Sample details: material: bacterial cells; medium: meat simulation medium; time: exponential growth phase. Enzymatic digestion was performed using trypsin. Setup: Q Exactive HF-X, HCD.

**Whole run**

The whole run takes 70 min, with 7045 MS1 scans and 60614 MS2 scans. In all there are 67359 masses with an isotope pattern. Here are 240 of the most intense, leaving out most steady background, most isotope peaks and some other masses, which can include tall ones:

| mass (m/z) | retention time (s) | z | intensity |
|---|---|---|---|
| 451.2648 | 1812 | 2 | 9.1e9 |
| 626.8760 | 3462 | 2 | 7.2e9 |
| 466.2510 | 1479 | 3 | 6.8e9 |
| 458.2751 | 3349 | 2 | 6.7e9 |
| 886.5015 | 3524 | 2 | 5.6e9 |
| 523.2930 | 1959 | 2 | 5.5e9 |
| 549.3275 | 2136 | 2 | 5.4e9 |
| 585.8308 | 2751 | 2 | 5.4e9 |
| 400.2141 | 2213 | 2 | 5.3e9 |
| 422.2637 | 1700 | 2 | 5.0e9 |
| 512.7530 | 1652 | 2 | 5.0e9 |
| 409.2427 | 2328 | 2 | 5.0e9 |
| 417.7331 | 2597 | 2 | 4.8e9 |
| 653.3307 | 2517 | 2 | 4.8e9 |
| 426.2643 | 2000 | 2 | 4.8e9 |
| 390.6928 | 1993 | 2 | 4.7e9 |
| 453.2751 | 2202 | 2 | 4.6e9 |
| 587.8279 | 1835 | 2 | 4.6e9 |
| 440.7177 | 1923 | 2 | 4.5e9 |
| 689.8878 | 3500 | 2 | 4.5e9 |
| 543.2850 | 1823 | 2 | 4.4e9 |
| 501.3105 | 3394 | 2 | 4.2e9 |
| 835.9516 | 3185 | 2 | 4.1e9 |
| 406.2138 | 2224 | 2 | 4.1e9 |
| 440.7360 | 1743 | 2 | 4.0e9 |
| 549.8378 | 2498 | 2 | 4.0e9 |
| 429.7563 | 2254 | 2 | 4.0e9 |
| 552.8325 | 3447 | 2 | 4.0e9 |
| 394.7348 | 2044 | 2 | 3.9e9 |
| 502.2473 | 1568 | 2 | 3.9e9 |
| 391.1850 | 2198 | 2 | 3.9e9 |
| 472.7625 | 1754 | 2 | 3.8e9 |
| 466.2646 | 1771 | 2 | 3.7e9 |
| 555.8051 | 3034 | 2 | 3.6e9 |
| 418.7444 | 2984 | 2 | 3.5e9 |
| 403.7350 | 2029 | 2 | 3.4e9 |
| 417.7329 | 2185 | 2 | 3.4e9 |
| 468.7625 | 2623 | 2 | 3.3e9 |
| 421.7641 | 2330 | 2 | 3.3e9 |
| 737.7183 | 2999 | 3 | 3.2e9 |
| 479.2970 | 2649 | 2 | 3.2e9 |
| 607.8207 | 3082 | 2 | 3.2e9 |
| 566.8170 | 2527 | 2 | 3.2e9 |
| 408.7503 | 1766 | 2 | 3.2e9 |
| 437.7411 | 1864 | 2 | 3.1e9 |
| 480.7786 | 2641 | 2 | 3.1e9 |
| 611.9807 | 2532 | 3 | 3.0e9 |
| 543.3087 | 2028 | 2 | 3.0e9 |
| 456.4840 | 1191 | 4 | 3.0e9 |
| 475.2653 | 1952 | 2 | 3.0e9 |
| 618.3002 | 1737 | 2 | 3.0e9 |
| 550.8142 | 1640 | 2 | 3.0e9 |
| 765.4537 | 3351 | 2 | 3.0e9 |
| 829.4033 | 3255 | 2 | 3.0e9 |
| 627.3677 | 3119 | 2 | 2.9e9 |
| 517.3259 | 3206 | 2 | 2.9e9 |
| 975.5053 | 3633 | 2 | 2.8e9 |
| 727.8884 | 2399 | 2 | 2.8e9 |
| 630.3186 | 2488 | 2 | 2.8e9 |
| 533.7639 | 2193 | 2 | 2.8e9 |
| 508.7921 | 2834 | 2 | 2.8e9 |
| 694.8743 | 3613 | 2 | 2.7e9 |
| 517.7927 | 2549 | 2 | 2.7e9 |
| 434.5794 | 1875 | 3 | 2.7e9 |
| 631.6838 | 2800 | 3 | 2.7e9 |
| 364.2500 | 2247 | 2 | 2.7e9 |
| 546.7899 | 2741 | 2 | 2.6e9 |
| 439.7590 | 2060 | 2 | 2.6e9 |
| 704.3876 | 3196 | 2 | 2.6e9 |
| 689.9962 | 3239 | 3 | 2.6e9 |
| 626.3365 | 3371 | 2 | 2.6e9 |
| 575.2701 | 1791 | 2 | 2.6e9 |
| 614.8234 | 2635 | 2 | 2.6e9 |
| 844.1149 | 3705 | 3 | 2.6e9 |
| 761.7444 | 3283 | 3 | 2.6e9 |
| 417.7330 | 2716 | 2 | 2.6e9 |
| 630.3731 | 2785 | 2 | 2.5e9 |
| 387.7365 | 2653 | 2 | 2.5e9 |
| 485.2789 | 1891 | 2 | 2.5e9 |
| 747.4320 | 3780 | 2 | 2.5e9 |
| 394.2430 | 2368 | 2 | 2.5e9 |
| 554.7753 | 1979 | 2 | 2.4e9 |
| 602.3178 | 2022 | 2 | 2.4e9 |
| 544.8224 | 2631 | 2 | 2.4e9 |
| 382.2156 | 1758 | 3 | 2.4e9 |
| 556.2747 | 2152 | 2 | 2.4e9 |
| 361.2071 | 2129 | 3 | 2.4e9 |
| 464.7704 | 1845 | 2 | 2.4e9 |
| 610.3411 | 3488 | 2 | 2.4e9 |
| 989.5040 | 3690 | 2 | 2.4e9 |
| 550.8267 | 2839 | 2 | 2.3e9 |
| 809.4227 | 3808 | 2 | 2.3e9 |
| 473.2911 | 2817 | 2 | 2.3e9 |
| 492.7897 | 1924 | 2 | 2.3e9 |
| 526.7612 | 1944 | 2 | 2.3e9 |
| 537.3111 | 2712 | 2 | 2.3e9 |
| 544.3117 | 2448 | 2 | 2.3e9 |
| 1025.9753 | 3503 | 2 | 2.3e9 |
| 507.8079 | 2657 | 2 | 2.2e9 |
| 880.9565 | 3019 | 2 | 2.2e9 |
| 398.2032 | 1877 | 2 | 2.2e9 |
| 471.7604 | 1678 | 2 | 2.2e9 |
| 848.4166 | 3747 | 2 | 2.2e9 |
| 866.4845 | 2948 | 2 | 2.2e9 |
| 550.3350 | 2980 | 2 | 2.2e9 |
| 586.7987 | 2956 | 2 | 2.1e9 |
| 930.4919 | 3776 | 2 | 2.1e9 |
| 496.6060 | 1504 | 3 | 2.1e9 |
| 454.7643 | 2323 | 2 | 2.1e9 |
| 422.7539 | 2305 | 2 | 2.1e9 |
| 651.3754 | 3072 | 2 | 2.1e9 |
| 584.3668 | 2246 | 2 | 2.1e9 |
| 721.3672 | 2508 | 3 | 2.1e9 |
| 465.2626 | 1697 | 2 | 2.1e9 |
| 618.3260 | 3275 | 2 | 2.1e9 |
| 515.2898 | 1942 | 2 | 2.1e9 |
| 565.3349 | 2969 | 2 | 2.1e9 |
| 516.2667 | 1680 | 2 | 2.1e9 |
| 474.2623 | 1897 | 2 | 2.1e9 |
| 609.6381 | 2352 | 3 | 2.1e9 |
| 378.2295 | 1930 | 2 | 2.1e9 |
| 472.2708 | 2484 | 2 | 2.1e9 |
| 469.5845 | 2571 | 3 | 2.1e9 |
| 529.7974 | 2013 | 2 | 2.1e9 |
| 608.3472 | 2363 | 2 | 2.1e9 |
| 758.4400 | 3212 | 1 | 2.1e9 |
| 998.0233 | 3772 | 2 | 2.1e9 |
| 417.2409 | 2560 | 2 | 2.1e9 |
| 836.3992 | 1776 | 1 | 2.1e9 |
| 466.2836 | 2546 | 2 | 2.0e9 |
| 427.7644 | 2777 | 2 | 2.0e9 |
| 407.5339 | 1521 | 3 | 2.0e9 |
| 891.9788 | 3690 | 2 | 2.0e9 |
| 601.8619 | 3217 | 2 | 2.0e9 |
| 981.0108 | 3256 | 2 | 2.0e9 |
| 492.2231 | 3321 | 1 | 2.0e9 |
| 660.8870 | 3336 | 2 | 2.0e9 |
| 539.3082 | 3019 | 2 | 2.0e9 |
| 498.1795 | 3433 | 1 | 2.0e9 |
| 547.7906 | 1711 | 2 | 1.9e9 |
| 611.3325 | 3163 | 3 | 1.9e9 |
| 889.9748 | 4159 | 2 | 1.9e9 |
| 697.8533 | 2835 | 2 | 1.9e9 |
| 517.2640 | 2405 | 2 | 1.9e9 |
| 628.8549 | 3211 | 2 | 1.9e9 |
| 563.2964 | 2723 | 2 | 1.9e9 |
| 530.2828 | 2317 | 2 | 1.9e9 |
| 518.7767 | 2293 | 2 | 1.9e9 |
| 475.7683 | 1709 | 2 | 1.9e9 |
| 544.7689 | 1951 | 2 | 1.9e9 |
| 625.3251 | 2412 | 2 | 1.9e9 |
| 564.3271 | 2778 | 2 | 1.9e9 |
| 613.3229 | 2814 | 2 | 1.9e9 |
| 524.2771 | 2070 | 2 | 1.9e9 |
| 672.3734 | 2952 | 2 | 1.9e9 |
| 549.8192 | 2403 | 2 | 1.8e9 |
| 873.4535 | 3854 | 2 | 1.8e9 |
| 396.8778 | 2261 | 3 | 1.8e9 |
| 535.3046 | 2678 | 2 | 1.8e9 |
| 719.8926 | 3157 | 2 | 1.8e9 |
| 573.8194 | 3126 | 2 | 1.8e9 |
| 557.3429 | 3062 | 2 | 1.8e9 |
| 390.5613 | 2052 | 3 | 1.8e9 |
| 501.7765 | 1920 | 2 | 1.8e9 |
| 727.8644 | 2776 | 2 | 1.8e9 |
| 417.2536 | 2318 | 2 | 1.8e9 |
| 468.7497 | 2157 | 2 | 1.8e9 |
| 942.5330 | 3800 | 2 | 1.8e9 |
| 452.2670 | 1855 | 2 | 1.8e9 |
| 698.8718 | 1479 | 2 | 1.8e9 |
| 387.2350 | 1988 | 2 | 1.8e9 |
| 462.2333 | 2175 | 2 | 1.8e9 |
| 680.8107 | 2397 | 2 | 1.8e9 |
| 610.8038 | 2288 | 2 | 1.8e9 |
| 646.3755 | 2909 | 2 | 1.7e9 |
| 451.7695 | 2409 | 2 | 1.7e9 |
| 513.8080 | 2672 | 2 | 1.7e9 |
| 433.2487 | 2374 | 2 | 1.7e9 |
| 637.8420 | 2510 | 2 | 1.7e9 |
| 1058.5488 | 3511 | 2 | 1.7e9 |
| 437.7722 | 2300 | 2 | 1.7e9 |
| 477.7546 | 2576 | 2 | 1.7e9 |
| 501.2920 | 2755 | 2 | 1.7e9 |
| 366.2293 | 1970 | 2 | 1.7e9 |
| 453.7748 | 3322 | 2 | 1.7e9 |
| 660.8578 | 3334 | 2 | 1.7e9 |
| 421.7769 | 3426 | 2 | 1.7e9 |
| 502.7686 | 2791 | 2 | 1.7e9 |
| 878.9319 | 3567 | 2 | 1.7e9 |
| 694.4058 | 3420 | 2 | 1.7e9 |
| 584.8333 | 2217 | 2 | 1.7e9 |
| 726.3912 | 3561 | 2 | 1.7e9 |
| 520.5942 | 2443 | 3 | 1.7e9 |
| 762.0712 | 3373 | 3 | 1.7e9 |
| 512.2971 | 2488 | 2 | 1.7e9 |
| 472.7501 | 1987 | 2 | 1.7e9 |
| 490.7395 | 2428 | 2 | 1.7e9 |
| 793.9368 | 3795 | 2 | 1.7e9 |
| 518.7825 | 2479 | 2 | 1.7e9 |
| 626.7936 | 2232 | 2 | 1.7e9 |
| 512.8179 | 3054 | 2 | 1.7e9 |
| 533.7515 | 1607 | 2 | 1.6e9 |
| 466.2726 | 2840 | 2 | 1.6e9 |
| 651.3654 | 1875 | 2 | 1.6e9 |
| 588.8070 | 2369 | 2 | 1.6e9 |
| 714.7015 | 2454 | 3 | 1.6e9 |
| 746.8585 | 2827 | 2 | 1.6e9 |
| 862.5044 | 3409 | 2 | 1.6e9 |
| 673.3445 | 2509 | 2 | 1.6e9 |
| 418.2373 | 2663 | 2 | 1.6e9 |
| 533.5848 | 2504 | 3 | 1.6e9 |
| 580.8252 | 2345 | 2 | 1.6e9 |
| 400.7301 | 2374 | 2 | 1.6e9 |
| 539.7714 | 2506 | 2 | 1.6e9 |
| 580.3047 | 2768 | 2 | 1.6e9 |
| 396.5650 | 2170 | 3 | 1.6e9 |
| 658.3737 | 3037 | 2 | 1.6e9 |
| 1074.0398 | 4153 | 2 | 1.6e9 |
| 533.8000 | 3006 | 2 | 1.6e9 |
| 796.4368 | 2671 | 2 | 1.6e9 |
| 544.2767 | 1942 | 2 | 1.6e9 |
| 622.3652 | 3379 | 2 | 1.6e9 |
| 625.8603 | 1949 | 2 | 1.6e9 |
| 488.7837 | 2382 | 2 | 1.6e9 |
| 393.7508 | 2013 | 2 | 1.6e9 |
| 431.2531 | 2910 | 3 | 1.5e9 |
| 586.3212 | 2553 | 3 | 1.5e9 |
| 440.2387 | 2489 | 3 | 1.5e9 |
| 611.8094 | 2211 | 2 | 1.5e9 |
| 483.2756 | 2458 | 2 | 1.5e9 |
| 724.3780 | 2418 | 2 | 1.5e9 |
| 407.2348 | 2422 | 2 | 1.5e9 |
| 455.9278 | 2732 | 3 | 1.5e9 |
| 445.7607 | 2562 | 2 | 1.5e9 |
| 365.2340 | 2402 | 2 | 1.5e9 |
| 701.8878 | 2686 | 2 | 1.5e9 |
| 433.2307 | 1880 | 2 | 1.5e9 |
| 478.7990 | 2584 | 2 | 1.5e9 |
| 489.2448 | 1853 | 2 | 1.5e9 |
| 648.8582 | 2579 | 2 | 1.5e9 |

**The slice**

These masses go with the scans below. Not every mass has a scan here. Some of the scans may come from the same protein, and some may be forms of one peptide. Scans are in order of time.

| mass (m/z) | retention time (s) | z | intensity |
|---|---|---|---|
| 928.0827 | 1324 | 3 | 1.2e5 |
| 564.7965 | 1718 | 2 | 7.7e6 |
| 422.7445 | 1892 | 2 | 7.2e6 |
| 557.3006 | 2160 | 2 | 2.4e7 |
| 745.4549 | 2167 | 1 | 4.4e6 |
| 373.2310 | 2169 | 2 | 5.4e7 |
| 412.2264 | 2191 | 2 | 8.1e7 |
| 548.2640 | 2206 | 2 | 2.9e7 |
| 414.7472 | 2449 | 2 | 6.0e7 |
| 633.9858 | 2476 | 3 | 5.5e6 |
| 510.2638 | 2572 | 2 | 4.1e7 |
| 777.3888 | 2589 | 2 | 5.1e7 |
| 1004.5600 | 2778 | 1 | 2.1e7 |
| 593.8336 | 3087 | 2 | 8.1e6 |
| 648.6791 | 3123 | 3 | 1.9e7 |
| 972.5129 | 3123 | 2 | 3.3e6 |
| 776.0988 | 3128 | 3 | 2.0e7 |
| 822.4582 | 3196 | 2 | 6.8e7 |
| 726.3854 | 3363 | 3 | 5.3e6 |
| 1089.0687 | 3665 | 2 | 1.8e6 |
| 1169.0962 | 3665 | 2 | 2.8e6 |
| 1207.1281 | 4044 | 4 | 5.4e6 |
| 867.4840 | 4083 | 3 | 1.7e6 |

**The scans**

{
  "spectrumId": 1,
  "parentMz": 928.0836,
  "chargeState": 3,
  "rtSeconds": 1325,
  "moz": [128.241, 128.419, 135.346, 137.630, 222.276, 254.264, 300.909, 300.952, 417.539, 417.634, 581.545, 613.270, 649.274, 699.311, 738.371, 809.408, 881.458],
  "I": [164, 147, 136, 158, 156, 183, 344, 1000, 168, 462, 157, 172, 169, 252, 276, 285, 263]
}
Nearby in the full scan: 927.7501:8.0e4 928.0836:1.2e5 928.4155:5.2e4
Fragment ions: no ion series assigned
Sequence: not identified

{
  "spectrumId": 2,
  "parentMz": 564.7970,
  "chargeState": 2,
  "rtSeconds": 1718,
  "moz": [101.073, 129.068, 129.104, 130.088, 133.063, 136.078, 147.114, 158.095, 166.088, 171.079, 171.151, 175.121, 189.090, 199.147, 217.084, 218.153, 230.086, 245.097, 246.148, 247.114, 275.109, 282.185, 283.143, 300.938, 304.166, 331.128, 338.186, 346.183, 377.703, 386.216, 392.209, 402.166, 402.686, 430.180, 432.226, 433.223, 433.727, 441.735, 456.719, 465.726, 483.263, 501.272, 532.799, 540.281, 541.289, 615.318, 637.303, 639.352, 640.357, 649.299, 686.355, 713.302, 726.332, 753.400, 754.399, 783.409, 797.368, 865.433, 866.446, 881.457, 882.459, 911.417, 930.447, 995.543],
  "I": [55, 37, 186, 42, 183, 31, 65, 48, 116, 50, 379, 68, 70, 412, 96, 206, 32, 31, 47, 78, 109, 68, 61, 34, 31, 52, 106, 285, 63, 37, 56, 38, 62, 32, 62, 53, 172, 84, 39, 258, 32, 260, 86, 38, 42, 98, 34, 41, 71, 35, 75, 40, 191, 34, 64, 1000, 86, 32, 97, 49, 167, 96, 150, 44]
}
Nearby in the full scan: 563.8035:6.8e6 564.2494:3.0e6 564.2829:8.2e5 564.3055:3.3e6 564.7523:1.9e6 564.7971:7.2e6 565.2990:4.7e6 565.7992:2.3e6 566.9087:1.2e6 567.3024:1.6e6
Fragment ions: 147.114 -> y1+, 218.153 -> y2+, 501.272 -> y5+, 615.318 -> y6+, 686.355 -> y7+, 783.409 -> y8+, 392.209 -> y8++, 930.447 -> y9+, 465.726 -> y9++, 199.147 -> b2+, 346.183 -> b3+, 129.104 -> y1-H2O+, 130.088 -> y1-NH3+, 483.263 -> y5-H2O+, 866.446 -> y9-CH4SO+, 433.727 -> y9-CH4SO++, 456.719 -> y9-H2O++, 282.185 -> b3-CH4SO+, 171.151 -> a2+, 532.799 -> parent-CH4SO++, 245.097 -> internal M[+15.9949]P, 247.114 -> internal VM[+15.9949], 283.143 -> internal PAN, 430.180 -> internal M[+15.9949]PAN
Sequence: VVM[+15.9949]PANPADAK (99%)
Protein: Alpha-ketoacid dehydrogenase subunit beta (C122C_2001, A0A9Q3SY92)

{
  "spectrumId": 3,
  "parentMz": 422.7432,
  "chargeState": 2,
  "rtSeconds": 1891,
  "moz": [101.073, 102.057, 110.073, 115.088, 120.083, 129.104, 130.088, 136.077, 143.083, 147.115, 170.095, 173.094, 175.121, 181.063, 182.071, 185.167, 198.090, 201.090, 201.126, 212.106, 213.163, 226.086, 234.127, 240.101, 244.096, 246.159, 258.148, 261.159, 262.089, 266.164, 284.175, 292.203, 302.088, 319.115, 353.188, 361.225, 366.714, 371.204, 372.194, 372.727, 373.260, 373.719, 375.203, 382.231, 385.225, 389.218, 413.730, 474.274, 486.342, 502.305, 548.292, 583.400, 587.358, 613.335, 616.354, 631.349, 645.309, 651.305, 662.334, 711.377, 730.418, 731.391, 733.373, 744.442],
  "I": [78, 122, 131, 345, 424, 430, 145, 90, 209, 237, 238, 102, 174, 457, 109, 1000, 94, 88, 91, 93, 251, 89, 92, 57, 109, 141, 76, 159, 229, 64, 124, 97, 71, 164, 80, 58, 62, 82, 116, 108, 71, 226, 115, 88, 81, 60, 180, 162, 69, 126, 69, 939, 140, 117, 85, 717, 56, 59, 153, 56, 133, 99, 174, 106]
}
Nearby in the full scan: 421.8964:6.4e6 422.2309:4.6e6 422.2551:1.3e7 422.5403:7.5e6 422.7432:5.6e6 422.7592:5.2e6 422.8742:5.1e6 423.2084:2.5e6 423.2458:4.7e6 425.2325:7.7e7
Fragment ions: 175.121 -> y1+, 373.260 -> y3+, 486.342 -> y4+, 583.400 -> y5+, 292.203 -> y5++, 262.089 -> b2+, 198.090 -> b2-CH4SO+
Sequence: NM[+15.9949]PIVVR (99%)
Protein: Alpha-ketoacid dehydrogenase subunit beta (C122C_2001, A0A9Q3SY92)

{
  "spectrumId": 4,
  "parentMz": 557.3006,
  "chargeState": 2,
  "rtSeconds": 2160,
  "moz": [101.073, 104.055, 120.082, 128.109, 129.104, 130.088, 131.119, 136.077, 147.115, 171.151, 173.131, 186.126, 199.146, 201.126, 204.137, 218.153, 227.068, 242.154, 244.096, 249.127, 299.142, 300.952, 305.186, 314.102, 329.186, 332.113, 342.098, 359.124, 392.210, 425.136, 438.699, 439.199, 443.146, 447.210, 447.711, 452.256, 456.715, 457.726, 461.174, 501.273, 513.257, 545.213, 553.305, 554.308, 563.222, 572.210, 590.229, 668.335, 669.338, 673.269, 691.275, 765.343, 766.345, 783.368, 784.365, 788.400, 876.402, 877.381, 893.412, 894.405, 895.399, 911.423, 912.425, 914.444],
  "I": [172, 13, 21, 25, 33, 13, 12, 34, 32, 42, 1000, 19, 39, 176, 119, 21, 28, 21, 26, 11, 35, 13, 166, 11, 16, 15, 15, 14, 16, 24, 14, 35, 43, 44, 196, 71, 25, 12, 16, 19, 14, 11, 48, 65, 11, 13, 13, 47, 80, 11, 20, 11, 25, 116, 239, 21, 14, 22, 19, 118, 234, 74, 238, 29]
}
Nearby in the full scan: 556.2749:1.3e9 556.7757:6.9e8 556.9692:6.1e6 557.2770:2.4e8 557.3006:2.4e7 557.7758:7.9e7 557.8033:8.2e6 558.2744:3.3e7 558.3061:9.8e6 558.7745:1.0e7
Fragment ions: 147.115 -> y1+, 218.153 -> y2+, 501.273 -> y5+, 392.210 -> y8++, 914.444 -> y9+, 457.726 -> y9++, 199.146 -> b2+, 129.104 -> y1-H2O+, 130.088 -> y1-NH3+, 201.126 -> y2-NH3+, 668.335 -> y7-H2O+, 171.151 -> a2+, 104.055 -> imm(M), 669.338 -> y7-H2O+ iso1
Sequence: VVMPANPADAK selected as M+1 (60%)
Protein: Alpha-ketoacid dehydrogenase subunit beta (C122C_2001, A0A9Q3SY92), if the peptide is right

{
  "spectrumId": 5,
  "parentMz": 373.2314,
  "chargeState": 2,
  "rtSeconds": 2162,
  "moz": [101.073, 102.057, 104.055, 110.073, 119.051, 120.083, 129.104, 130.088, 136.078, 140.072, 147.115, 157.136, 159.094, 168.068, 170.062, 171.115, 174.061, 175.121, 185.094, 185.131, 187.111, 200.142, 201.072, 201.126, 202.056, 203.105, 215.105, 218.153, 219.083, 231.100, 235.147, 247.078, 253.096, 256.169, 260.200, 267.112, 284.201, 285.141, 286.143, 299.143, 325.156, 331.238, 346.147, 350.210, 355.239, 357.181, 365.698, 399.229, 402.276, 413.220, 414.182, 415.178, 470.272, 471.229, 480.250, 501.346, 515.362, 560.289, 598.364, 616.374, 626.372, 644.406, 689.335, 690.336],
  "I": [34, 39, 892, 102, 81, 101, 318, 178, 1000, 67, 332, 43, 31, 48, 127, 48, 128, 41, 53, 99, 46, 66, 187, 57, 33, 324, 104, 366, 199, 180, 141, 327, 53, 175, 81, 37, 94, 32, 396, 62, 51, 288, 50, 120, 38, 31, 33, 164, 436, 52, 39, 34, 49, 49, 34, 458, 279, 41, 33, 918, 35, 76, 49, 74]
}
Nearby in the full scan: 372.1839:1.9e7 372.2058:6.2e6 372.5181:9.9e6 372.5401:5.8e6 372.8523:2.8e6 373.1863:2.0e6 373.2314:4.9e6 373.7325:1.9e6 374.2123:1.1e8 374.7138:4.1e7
Fragment ions: 147.115 -> y1+, 260.200 -> y2+, 331.238 -> y3+, 402.276 -> y4+, 515.362 -> y5+, 644.406 -> y6+, 231.100 -> b2+, 129.104 -> y1-H2O+, 130.088 -> y1-NH3+, 203.105 -> a2+, 256.169 -> internal LAA, 102.057 -> imm(E)
Sequence: TELAALK (99%)
Protein: Replication-associated protein RepC (C122C_0154, A0ABM9V439)

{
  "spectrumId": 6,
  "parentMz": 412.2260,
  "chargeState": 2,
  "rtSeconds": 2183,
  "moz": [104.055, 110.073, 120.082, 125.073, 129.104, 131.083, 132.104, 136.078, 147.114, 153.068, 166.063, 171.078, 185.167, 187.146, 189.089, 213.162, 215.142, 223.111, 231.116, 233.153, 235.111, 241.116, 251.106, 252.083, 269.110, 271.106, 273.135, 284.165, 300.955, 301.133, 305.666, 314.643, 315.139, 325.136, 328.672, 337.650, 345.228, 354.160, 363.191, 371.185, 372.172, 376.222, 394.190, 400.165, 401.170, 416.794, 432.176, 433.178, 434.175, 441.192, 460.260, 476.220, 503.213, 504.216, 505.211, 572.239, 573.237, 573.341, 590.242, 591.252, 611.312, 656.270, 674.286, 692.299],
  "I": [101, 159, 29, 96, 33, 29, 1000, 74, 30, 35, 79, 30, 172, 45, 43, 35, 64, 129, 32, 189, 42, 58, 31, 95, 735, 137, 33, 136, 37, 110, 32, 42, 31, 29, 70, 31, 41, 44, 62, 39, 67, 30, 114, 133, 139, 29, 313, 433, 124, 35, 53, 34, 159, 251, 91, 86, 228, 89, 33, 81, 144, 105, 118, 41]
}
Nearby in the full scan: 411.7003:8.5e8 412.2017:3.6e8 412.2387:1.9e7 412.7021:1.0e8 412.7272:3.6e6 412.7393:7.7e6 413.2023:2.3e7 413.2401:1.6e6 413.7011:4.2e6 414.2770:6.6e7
Fragment ions: 345.228 -> y3+, 460.260 -> y4+, 573.341 -> y5+, 251.106 -> b2+, 223.111 -> a2+, 136.078 -> imm(Y)
Sequence: SYIDAVR (85%)
Protein: Alpha-ketoacid dehydrogenase subunit beta (C122C_2001, A0A9Q3SY92)

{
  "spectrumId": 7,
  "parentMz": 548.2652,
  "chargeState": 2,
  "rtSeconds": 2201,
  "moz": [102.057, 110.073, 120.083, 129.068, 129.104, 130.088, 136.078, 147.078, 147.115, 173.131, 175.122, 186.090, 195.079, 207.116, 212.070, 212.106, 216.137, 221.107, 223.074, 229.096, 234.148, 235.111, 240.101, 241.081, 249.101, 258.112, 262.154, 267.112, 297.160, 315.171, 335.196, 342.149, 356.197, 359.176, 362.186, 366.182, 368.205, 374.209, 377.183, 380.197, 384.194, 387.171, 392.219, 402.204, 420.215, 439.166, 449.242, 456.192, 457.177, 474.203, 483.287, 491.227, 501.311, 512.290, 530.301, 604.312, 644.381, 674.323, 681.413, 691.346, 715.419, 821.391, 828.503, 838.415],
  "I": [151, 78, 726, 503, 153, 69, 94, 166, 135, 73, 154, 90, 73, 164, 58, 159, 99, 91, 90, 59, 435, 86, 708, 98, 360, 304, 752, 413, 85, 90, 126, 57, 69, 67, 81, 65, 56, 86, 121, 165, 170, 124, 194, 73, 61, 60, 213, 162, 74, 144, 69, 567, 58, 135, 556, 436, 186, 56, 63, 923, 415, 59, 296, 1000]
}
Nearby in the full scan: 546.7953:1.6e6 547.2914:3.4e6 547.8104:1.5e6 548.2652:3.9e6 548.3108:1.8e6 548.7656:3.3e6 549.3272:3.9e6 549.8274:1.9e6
Fragment ions: 175.122 -> y1+, 262.154 -> y2+, 377.183 -> y3+, 491.227 -> y4+, 604.312 -> y5+, 691.346 -> y6+, 838.415 -> y7+, 258.112 -> b2+, 359.176 -> y3-H2O+, 674.323 -> y6-NH3+, 821.391 -> y7-NH3+, 240.101 -> b2-H2O+, 387.171 -> b3-H2O+, 474.203 -> b4-H2O+, 102.057 -> a1+, 207.116 -> internal FS-CO, 235.111 -> internal FS, 297.160 -> internal SLN-H2O, 315.171 -> internal SLN, 120.083 -> imm(F)
Sequence: EQFSLNDSR (99%)
Protein: Replication-associated protein RepC (C122C_0154, A0ABM9V439)

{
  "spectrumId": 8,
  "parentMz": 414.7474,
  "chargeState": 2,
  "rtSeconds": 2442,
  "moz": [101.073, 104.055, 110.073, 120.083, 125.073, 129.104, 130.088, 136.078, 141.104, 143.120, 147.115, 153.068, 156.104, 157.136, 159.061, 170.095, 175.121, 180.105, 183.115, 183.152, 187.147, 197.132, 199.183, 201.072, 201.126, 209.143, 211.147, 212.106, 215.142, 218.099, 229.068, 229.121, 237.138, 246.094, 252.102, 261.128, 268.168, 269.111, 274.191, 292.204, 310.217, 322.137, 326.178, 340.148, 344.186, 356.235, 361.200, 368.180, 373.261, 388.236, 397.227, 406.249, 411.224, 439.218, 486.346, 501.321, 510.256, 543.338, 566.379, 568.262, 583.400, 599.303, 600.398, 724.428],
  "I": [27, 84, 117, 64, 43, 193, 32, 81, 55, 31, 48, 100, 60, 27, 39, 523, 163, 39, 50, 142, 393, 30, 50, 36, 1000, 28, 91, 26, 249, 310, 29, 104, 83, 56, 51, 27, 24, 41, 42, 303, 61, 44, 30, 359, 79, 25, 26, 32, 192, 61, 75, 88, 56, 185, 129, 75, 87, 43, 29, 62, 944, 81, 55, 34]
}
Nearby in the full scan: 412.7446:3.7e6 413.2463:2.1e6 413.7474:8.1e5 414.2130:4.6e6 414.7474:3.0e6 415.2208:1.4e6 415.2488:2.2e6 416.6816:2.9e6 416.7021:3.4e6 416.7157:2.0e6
Against scan 3, this peptide measures about 15.99 Da lighter. Recurring here: scan 3's y1+, y3+, y4+, y5+ and y5++. Moved by the same mass: scan 3's b2+ to 246.094.
Fragment ions: 175.121 -> y1+, 274.191 -> y2+, 373.261 -> y3+, 486.346 -> y4+, 583.400 -> y5+, 292.204 -> y5++, 246.094 -> b2+, 356.235 -> y3-NH3+, 566.379 -> y5-NH3+, 229.068 -> b2-NH3+, 218.099 -> a2+, 310.217 -> internal PIV, 104.055 -> imm(M)
Sequence: NMPIVVR (99%)
Protein: Alpha-ketoacid dehydrogenase subunit beta (C122C_2001, A0A9Q3SY92)

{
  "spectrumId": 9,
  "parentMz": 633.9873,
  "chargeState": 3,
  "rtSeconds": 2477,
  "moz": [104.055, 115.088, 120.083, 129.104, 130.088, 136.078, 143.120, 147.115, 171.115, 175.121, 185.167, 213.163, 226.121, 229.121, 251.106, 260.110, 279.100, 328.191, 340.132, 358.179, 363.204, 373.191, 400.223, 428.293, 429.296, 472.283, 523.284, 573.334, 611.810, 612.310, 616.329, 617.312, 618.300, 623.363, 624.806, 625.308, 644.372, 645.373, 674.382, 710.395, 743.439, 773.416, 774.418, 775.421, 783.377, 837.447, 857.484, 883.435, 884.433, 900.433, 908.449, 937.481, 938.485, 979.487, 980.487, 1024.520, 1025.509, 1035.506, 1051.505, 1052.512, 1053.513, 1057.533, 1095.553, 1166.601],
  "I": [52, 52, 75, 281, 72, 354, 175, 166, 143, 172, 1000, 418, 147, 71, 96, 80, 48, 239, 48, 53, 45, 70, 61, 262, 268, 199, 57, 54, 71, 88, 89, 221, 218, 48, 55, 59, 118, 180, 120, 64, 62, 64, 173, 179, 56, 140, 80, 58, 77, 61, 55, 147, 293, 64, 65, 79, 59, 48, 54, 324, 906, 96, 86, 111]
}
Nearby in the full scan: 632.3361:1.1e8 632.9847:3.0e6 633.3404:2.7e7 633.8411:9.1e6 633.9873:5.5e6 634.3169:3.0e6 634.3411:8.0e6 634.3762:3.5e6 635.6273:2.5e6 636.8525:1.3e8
Fragment ions: 147.115 -> y1+, 472.283 -> y4+, 573.334 -> y5+, 674.382 -> y6+, 837.447 -> y7+, 1057.533 -> y9+, 618.300 -> b6+, 358.179 -> b7++, 900.433 -> b9+, 129.104 -> y1-H2O+, 130.088 -> y1-NH3+, 104.055 -> imm(M), 136.078 -> imm(Y)
Sequence: SMKGDVPQGYYTTPLDK (99%)
Protein: Alpha-ketoacid dehydrogenase subunit beta (C122C_2001, A0A9Q3SY92)

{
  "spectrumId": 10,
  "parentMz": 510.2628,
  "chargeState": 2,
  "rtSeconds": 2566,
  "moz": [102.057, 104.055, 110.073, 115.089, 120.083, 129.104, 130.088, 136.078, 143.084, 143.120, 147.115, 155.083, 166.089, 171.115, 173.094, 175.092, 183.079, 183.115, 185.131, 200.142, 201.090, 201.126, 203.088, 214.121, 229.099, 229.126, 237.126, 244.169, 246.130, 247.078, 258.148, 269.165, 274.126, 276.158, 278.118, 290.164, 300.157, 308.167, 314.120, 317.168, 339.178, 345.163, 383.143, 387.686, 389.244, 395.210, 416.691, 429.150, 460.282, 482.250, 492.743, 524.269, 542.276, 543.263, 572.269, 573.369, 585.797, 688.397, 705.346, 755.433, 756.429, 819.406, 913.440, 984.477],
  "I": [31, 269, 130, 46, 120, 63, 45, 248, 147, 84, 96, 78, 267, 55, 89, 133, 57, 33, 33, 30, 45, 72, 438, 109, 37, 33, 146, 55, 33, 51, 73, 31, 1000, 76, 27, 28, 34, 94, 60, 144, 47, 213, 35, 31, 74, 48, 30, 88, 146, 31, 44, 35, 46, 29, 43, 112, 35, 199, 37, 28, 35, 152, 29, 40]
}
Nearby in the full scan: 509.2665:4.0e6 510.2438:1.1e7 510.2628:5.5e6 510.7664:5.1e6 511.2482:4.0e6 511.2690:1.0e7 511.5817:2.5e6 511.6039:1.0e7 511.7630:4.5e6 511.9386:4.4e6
Fragment ions: 147.115 -> y1+, 276.158 -> y2+, 389.244 -> y3+, 460.282 -> y4+, 573.369 -> y5+, 688.397 -> y6+, 201.090 -> b2+, 129.104 -> y1-H2O+, 130.088 -> y1-NH3+, 258.148 -> y2-H2O+, 183.079 -> b2-H2O+, 314.120 -> b3-H2O+, 429.150 -> b4-H2O+, 102.057 -> a1+, 173.094 -> a2+, 300.157 -> internal DLA, 104.055 -> imm(M)
Sequence: EAMDLALEK (99%)
Protein: Alpha-ketoacid dehydrogenase subunit beta (C122C_2001, A0A9Q3SY92)

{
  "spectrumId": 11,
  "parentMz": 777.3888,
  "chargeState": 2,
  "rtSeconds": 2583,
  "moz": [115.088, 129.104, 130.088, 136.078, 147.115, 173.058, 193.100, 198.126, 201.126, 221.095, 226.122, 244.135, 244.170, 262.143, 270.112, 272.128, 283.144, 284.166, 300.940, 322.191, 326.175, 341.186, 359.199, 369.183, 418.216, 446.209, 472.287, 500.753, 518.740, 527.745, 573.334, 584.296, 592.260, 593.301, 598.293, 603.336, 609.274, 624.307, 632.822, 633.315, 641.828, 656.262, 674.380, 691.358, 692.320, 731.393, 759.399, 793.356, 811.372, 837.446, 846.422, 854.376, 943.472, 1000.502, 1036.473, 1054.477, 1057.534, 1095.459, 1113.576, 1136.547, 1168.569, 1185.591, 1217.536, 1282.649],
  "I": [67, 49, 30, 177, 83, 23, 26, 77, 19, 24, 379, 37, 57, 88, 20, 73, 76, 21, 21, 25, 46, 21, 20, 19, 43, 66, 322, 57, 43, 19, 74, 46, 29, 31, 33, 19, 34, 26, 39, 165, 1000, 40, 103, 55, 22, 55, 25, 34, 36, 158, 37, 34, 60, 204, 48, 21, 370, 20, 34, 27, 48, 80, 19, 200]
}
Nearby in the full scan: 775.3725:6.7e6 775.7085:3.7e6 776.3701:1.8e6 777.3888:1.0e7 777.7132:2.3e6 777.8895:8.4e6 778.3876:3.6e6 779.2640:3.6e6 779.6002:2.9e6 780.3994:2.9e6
Against scan 9, the neutral mass is about 346.18 Da lighter. Recurring here: that scan's y1+, y4+, y5+, y6+, y7+ and y9+. Moved by the same mass: scan 9's b6+ to 272.128 (b3+ here).
Fragment ions: 147.115 -> y1+, 262.143 -> y2+, 472.287 -> y4+, 573.334 -> y5+, 674.380 -> y6+, 837.446 -> y7+, 1057.534 -> y9+, 1185.591 -> y10+, 593.301 -> y10++, 1282.649 -> y11+, 641.828 -> y11++, 691.358 -> y12++, 173.058 -> b2+, 272.128 -> b3+, 369.183 -> b4+, 129.104 -> y1-H2O+, 130.088 -> y1-NH3+, 1168.569 -> y10-NH3+, 584.296 -> y10-H2O++, 632.822 -> y11-H2O++, 633.315 -> y11-NH3++, 244.135 -> a3+, 341.186 -> a4+, 193.100 -> internal GY-CO, 198.126 -> internal PQ-CO, 221.095 -> internal GY, 226.122 -> internal PQ, 283.144 -> internal PQG, 326.175 -> internal PLD, 446.209 -> internal PQGY, 609.274 -> internal PQGYY, 136.078 -> imm(Y)
Sequence: GDVPQGYYTTPLDK (99%)
Protein: Alpha-ketoacid dehydrogenase subunit beta (C122C_2001, A0A9Q3SY92)

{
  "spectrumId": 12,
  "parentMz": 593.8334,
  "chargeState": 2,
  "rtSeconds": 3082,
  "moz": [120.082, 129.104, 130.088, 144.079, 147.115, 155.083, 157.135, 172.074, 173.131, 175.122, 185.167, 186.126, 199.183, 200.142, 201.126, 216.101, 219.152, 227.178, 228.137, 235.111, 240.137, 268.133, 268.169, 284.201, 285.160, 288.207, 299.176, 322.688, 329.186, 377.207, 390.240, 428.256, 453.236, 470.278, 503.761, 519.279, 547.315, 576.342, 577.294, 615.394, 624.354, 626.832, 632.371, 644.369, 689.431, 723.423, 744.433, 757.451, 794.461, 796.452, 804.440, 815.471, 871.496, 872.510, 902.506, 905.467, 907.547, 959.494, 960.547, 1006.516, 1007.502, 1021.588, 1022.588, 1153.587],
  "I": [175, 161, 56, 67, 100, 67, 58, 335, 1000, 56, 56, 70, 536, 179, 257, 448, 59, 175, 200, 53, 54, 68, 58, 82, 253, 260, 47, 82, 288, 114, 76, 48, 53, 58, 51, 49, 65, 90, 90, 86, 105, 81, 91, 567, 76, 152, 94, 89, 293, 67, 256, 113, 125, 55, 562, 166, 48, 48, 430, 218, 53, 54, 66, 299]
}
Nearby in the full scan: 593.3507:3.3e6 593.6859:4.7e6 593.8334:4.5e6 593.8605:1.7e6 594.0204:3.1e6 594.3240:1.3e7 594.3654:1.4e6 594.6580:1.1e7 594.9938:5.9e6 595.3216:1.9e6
Fragment ions: 175.122 -> y1+, 288.207 -> y2+, 615.394 -> y5+, 744.433 -> y6+, 815.471 -> y7+, 902.506 -> y8+, 172.074 -> b2+, 285.160 -> b3+, 268.133 -> b3-NH3+, 144.079 -> a2+
Sequence: NGISAEVLDLR (99%)
Protein: Alpha-ketoacid dehydrogenase subunit beta (C122C_2001, A0A9Q3SY92)
Looks chimeric with: KGVNAPGVAINLPGITEK (3+, m/z 593.35): 147.115 -> y1+, 186.126 -> b2+, 377.207 -> y3+, 470.278 -> b5+, 547.315 -> y5+, 624.354 -> b7+, 644.369 -> y6+, 723.423 -> b8+, 757.451 -> y7+, 794.461 -> b9+, 871.496 -> y8+, 907.547 -> b10+, 1021.588 -> b11+

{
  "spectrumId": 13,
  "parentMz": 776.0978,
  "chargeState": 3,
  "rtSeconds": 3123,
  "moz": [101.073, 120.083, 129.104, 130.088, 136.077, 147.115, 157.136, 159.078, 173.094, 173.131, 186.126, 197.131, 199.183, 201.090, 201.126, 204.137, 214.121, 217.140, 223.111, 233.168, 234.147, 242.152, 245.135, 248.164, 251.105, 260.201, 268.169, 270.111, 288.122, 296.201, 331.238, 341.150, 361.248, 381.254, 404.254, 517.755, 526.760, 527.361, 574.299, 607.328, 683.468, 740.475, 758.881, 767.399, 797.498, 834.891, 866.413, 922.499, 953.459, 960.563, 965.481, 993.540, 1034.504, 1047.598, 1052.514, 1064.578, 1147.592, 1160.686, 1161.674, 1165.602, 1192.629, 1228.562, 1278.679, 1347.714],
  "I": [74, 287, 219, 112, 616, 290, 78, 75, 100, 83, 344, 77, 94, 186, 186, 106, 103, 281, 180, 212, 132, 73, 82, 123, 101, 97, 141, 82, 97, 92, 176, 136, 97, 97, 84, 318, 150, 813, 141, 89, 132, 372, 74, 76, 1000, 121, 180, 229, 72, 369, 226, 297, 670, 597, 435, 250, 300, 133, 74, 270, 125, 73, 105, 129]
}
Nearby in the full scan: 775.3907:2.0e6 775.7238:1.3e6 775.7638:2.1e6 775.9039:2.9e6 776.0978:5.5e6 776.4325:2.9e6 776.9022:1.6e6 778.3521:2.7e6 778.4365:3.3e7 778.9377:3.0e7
Fragment ions: 147.115 -> y1+, 260.201 -> y2+, 331.238 -> y3+, 527.361 -> y5+, 740.475 -> y8+, 797.498 -> y9+, 960.563 -> y10+, 1047.598 -> y11+, 1160.686 -> y12+, 242.152 -> b3+, 607.328 -> b6+, 866.413 -> b9+, 965.481 -> b10+, 1052.514 -> b11+, 526.760 -> b11++, 1165.602 -> b12+, 1278.679 -> b13+, 129.104 -> y1-H2O+, 130.088 -> y1-NH3+, 1034.504 -> b11-H2O+, 517.755 -> b11-H2O++, 1147.592 -> b12-H2O+, 574.299 -> b12-H2O++, 1347.714 -> b14-H2O+, 173.131 -> internal SI-CO, 197.131 -> internal VP, 201.126 -> internal SI, 214.121 -> internal GGV, 223.111 -> internal SY-CO, 251.105 -> internal SY, 268.169 -> internal PVA, 296.201 -> internal VPV, 381.254 -> internal PVAL, 136.077 -> imm(Y)
Sequence: AAVVHEGSDVSIISYGGGVPVALK selected as M+1 (99%)
Protein: Alpha-ketoacid dehydrogenase subunit beta (C122C_2001, A0A9Q3SY92)

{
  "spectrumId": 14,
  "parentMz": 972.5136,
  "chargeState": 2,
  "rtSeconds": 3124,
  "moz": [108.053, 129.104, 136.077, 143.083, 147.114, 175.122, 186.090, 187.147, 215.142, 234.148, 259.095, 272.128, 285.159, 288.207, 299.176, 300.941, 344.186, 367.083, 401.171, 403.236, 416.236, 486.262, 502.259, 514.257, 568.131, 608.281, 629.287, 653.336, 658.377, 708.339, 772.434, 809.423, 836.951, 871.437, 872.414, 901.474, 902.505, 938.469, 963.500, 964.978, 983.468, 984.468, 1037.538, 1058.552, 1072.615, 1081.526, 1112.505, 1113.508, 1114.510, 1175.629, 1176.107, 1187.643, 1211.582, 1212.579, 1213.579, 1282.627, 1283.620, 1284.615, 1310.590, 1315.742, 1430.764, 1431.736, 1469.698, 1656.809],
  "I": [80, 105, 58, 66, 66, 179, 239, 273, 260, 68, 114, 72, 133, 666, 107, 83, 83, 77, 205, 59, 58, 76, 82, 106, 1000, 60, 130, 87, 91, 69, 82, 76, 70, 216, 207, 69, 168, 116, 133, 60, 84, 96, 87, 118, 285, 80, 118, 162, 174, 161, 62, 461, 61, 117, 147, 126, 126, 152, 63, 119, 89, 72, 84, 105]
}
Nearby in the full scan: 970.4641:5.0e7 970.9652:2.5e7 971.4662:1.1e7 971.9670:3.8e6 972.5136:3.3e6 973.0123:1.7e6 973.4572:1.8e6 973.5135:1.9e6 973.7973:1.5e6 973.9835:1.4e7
Compared with scan 12, the neutral mass is about 757.36 Da heavier. Recurring here: that scan's y1+, y2+ and y8+.
Fragment ions: 175.122 -> y1+, 288.207 -> y2+, 403.236 -> y3+, 902.505 -> y8+, 1072.615 -> y10+, 1187.643 -> y11+, 1315.742 -> y12+, 658.377 -> y12++, 1430.764 -> y13+, 772.434 -> y14++, 836.951 -> y15++, 901.474 -> y16++, 143.083 -> b2+, 272.128 -> b3+, 401.171 -> b4+, 514.257 -> b5+, 629.287 -> b6+, 872.414 -> b8+, 1656.809 -> b16+, 486.262 -> a5+, 963.500 -> parent-H2O++
Sequence: AAEELDKN[+0.9840]GISAEVLDLR (99%)
Protein: Alpha-ketoacid dehydrogenase subunit beta (C122C_2001, A0A9Q3SY92)

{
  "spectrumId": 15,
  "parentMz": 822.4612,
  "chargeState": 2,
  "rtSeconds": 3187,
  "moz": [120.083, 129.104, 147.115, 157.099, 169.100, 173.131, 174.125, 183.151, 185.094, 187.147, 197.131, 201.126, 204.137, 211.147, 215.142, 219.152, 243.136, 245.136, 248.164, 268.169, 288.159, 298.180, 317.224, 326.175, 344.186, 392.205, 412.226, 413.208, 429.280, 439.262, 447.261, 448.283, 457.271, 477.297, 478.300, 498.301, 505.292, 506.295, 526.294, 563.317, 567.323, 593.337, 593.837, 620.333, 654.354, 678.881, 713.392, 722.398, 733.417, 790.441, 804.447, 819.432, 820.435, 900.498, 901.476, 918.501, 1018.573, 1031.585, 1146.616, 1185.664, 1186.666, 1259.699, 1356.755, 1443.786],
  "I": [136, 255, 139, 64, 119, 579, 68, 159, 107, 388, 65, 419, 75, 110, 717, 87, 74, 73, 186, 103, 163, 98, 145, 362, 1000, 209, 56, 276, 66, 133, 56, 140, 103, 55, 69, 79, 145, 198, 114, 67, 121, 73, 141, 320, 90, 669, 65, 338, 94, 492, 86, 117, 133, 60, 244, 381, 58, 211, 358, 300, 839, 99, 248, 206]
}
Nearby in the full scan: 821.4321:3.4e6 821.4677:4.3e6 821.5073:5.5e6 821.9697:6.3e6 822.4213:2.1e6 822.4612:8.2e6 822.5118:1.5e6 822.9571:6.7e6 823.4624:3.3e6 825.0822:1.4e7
Fragment ions: 147.115 -> y1+, 248.164 -> y2+, 448.283 -> y4+, 563.317 -> y5+, 620.333 -> y6+, 733.417 -> y7+, 790.441 -> y8+, 918.501 -> y9+, 1031.585 -> y10+, 1146.616 -> y11+, 1259.699 -> y12+, 1356.755 -> y13+, 678.881 -> y13++, 1443.786 -> y14+, 722.398 -> y14++, 201.126 -> b2+, 288.159 -> b3+, 498.301 -> b5+, 129.104 -> y1-H2O+, 900.498 -> y9-H2O+, 901.476 -> y9-NH3+, 713.392 -> y14-H2O++, 173.131 -> a2+, 157.099 -> internal SP-CO, 183.151 -> internal PL-CO, 185.094 -> internal SP, 211.147 -> internal PL, 298.180 -> internal SPL, 326.175 -> internal PLD, 413.208 -> internal SPLD, 439.262 -> internal PLDI, 567.323 -> internal PLDIQ
Sequence: TVSPLDIQGIGDTVTK (99%)
Protein: Alpha-ketoacid dehydrogenase subunit beta (C122C_2001, A0A9Q3SY92)
Looks chimeric with: TLEIPAVVGSEVATQK (2+, m/z 821.47): 215.142 -> b2+, 344.186 -> b3+, 447.261 -> y4+, 457.271 -> b4+, 819.432 -> y8+, 1185.664 -> y12+

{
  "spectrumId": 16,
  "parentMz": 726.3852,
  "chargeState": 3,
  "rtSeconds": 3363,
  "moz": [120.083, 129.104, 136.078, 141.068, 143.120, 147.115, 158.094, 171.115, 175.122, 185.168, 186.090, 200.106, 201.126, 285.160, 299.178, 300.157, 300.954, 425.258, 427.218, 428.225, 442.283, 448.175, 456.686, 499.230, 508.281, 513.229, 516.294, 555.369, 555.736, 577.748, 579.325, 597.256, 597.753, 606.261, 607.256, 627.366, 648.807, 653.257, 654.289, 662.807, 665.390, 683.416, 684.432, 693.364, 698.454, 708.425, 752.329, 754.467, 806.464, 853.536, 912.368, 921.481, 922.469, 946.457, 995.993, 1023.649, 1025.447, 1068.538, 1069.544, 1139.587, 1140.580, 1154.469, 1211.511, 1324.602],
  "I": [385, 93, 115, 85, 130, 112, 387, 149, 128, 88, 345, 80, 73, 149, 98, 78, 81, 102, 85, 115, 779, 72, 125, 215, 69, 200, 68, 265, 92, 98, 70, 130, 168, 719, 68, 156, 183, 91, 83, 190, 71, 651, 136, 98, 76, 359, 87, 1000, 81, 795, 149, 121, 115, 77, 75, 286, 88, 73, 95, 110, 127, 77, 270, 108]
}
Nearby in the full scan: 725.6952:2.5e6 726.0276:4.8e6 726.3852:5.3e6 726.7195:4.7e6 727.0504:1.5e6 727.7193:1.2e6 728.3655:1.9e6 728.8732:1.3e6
Fragment ions: 175.122 -> y1+, 442.283 -> y4+, 555.369 -> y5+, 754.467 -> y7+, 853.536 -> y8+, 1023.649 -> y10+, 912.368 -> b8+, 456.686 -> b8++, 1025.447 -> b9+, 513.229 -> b9++, 577.748 -> b10++, 1211.511 -> b11+, 606.261 -> b11++, 1324.602 -> b12+, 662.807 -> b12++, 158.094 -> y1-NH3+, 425.258 -> y4-NH3+, 448.175 -> b8-NH3++, 597.256 -> b11-H2O++, 597.753 -> b11-NH3++, 654.289 -> b12-NH3++, 171.115 -> a2+, 300.157 -> a3+, 200.106 -> internal AQ, 299.178 -> internal VAQ
Sequence: TPEM[+15.9949]HADNLEGIVAQIPGIR (99%)
Protein: Alpha-ketoacid dehydrogenase subunit beta (C122C_2001, A0A9Q3SY92)

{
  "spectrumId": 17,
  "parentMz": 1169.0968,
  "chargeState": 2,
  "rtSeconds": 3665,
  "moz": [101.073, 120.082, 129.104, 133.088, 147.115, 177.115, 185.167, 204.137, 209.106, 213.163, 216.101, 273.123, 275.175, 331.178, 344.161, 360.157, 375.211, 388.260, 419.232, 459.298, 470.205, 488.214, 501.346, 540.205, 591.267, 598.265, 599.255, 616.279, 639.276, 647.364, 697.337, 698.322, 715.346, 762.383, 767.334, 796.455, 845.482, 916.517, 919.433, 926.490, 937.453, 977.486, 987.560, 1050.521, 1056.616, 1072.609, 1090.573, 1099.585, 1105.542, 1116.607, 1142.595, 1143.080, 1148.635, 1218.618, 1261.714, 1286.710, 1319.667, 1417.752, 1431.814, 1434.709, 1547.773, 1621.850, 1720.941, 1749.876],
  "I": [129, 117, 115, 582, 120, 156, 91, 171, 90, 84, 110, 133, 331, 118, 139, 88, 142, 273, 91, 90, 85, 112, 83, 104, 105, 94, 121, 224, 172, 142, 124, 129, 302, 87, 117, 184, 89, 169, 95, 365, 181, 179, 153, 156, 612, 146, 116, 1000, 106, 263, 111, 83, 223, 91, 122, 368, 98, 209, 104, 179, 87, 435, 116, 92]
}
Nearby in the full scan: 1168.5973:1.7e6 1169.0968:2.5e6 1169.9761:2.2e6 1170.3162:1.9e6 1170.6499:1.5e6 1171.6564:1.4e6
Fragment ions: no ion series assigned
Sequence: unknown

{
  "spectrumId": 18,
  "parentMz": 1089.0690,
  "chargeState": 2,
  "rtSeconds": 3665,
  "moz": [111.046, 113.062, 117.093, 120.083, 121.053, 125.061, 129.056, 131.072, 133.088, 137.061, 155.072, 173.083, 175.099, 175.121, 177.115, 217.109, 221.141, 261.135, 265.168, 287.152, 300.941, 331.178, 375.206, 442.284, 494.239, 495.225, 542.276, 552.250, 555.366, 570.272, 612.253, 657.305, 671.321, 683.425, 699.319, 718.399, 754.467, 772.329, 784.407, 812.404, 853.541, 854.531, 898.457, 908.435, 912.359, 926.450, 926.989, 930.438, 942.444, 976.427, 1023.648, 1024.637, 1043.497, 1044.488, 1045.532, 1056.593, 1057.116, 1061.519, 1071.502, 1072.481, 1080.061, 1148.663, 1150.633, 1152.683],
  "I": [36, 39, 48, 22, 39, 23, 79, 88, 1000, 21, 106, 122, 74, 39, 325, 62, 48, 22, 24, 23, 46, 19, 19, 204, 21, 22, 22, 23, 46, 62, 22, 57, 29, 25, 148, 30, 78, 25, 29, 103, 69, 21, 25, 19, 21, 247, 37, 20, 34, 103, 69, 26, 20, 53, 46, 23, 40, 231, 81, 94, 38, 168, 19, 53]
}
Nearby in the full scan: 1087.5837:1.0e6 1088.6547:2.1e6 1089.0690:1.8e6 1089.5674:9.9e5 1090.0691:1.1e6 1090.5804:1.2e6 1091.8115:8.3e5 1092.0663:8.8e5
The same neutral mass as scan 16, in a different charge state, but 5 min later. Recurring here: that scan's b8+, y1+, y4+, y5+, y7+, y8+ and y10+.
Fragment ions: 175.121 -> y1+, 442.284 -> y4+, 555.366 -> y5+, 683.425 -> y6+, 754.467 -> y7+, 853.541 -> y8+, 1023.648 -> y10+, 1152.683 -> y11+, 612.253 -> b5+, 912.359 -> b8+, 908.435 -> b17-NH3++, 1080.061 -> parent-H2O++
Sequence: TPEM[+15.9949]HADNLEGIVAQIPGIR (90%)
Protein: Alpha-ketoacid dehydrogenase subunit beta (C122C_2001, A0A9Q3SY92)

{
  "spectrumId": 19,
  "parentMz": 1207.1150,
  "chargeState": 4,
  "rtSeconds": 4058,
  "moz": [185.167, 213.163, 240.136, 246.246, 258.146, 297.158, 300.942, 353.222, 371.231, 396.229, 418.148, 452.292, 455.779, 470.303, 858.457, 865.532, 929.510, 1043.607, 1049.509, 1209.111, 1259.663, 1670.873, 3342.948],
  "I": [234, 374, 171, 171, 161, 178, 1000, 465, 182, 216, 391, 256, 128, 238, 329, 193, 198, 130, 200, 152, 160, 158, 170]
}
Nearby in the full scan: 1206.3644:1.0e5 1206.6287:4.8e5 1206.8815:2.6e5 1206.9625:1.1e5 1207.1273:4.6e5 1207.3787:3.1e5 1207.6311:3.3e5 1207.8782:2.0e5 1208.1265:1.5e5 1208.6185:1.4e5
Fragment ions: no ion series assigned
Sequence: no peptide assigned

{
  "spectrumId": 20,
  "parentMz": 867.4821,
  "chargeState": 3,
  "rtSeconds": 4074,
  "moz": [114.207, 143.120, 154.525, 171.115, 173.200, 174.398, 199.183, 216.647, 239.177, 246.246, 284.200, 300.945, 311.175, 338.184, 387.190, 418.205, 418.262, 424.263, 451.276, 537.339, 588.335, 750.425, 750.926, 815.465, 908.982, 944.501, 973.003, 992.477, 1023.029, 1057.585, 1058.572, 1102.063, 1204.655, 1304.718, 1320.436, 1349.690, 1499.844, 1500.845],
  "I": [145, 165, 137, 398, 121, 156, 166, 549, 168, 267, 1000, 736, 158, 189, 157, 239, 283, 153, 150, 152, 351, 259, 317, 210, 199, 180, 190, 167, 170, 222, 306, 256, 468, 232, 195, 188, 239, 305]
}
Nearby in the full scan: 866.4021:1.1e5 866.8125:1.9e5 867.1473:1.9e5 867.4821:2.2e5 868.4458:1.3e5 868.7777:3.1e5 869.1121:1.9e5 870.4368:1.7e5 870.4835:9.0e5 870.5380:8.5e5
Fragment ions: 338.184 -> y2+, 451.276 -> y3+, 588.335 -> y4+, 815.465 -> y6+, 944.501 -> y7+, 1057.585 -> y8+, 1204.655 -> y9+, 1499.844 -> y12+, 750.425 -> y12++, 908.982 -> y15++, 1023.029 -> y17++, 1102.063 -> y19++, 171.115 -> b2+, 284.200 -> b3+, 537.339 -> b6-H2O+, 143.120 -> a2+, 387.190 -> internal SAVE, 750.926 -> y12++ iso1, 1500.845 -> y12+ iso1
Sequence: GLLLSAVESN[+0.9840]DPVVFLENIHLYR selected as M+1 (65%); alternatively GLLLSAVESNDPVVFLENIHLYR selected as M+2 (25%)
Protein: Alpha-ketoacid dehydrogenase subunit beta (C122C_2001, A0A9Q3SY92)

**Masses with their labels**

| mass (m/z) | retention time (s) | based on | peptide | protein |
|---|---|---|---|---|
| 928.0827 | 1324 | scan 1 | no label | - |
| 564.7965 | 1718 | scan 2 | VVM[+15.9949]PANPADAK | Alpha-ketoacid dehydrogenase subunit beta (A0A9Q3SY92) |
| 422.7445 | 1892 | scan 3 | NM[+15.9949]PIVVR | Alpha-ketoacid dehydrogenase subunit beta (A0A9Q3SY92) |
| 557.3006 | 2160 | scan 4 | VVMPANPADAK selected as M+1 (uncertain) | Alpha-ketoacid dehydrogenase subunit beta (A0A9Q3SY92), if the peptide is right |
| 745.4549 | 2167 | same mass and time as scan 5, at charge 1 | TELAALK | Replication-associated protein RepC (A0ABM9V439) |
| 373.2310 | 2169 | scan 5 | TELAALK | Replication-associated protein RepC (A0ABM9V439) |
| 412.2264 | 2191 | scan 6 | SYIDAVR | Alpha-ketoacid dehydrogenase subunit beta (A0A9Q3SY92) |
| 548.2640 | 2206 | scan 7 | EQFSLNDSR | Replication-associated protein RepC (A0ABM9V439) |
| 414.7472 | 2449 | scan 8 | NMPIVVR | Alpha-ketoacid dehydrogenase subunit beta (A0A9Q3SY92) |
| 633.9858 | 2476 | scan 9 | SMKGDVPQGYYTTPLDK | Alpha-ketoacid dehydrogenase subunit beta (A0A9Q3SY92) |
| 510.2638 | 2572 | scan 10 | EAMDLALEK | Alpha-ketoacid dehydrogenase subunit beta (A0A9Q3SY92) |
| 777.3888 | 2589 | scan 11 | GDVPQGYYTTPLDK | Alpha-ketoacid dehydrogenase subunit beta (A0A9Q3SY92) |
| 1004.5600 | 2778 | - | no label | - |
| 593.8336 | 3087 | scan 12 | NGISAEVLDLR | Alpha-ketoacid dehydrogenase subunit beta (A0A9Q3SY92) |
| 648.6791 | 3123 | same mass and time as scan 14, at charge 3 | AAEELDKN[+0.9840]GISAEVLDLR | Alpha-ketoacid dehydrogenase subunit beta (A0A9Q3SY92) |
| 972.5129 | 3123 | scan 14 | AAEELDKN[+0.9840]GISAEVLDLR | Alpha-ketoacid dehydrogenase subunit beta (A0A9Q3SY92) |
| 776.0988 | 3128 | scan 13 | AAVVHEGSDVSIISYGGGVPVALK selected as M+1 | Alpha-ketoacid dehydrogenase subunit beta (A0A9Q3SY92) |
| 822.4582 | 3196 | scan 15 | TVSPLDIQGIGDTVTK | Alpha-ketoacid dehydrogenase subunit beta (A0A9Q3SY92) |
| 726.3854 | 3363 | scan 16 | TPEM[+15.9949]HADNLEGIVAQIPGIR | Alpha-ketoacid dehydrogenase subunit beta (A0A9Q3SY92) |
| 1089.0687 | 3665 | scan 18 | TPEM[+15.9949]HADNLEGIVAQIPGIR | Alpha-ketoacid dehydrogenase subunit beta (A0A9Q3SY92) |
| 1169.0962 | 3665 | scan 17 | no label | - |
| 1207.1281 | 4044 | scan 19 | no label | - |
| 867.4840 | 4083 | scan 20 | GLLLSAVESN[+0.9840]DPVVFLENIHLYR selected as M+1 (uncertain) | Alpha-ketoacid dehydrogenase subunit beta (A0A9Q3SY92) |

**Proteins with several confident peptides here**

- Scans 2, 3, 6, 8, 9, 10, 11, 12, 13, 14, 15, 16, 18 and 20: 12 peptides of Alpha-ketoacid dehydrogenase subunit beta (C122C_2001, A0A9Q3SY92). These scans cover residues 5-20, 110-116 and 125-253 of its 326 residues. Scan 4 may belong here too.
- Scans 5 and 7: 2 peptides of Replication-associated protein RepC (C122C_0154, A0ABM9V439). These scans cover residues 21-29 and 73-79 of its 119 residues.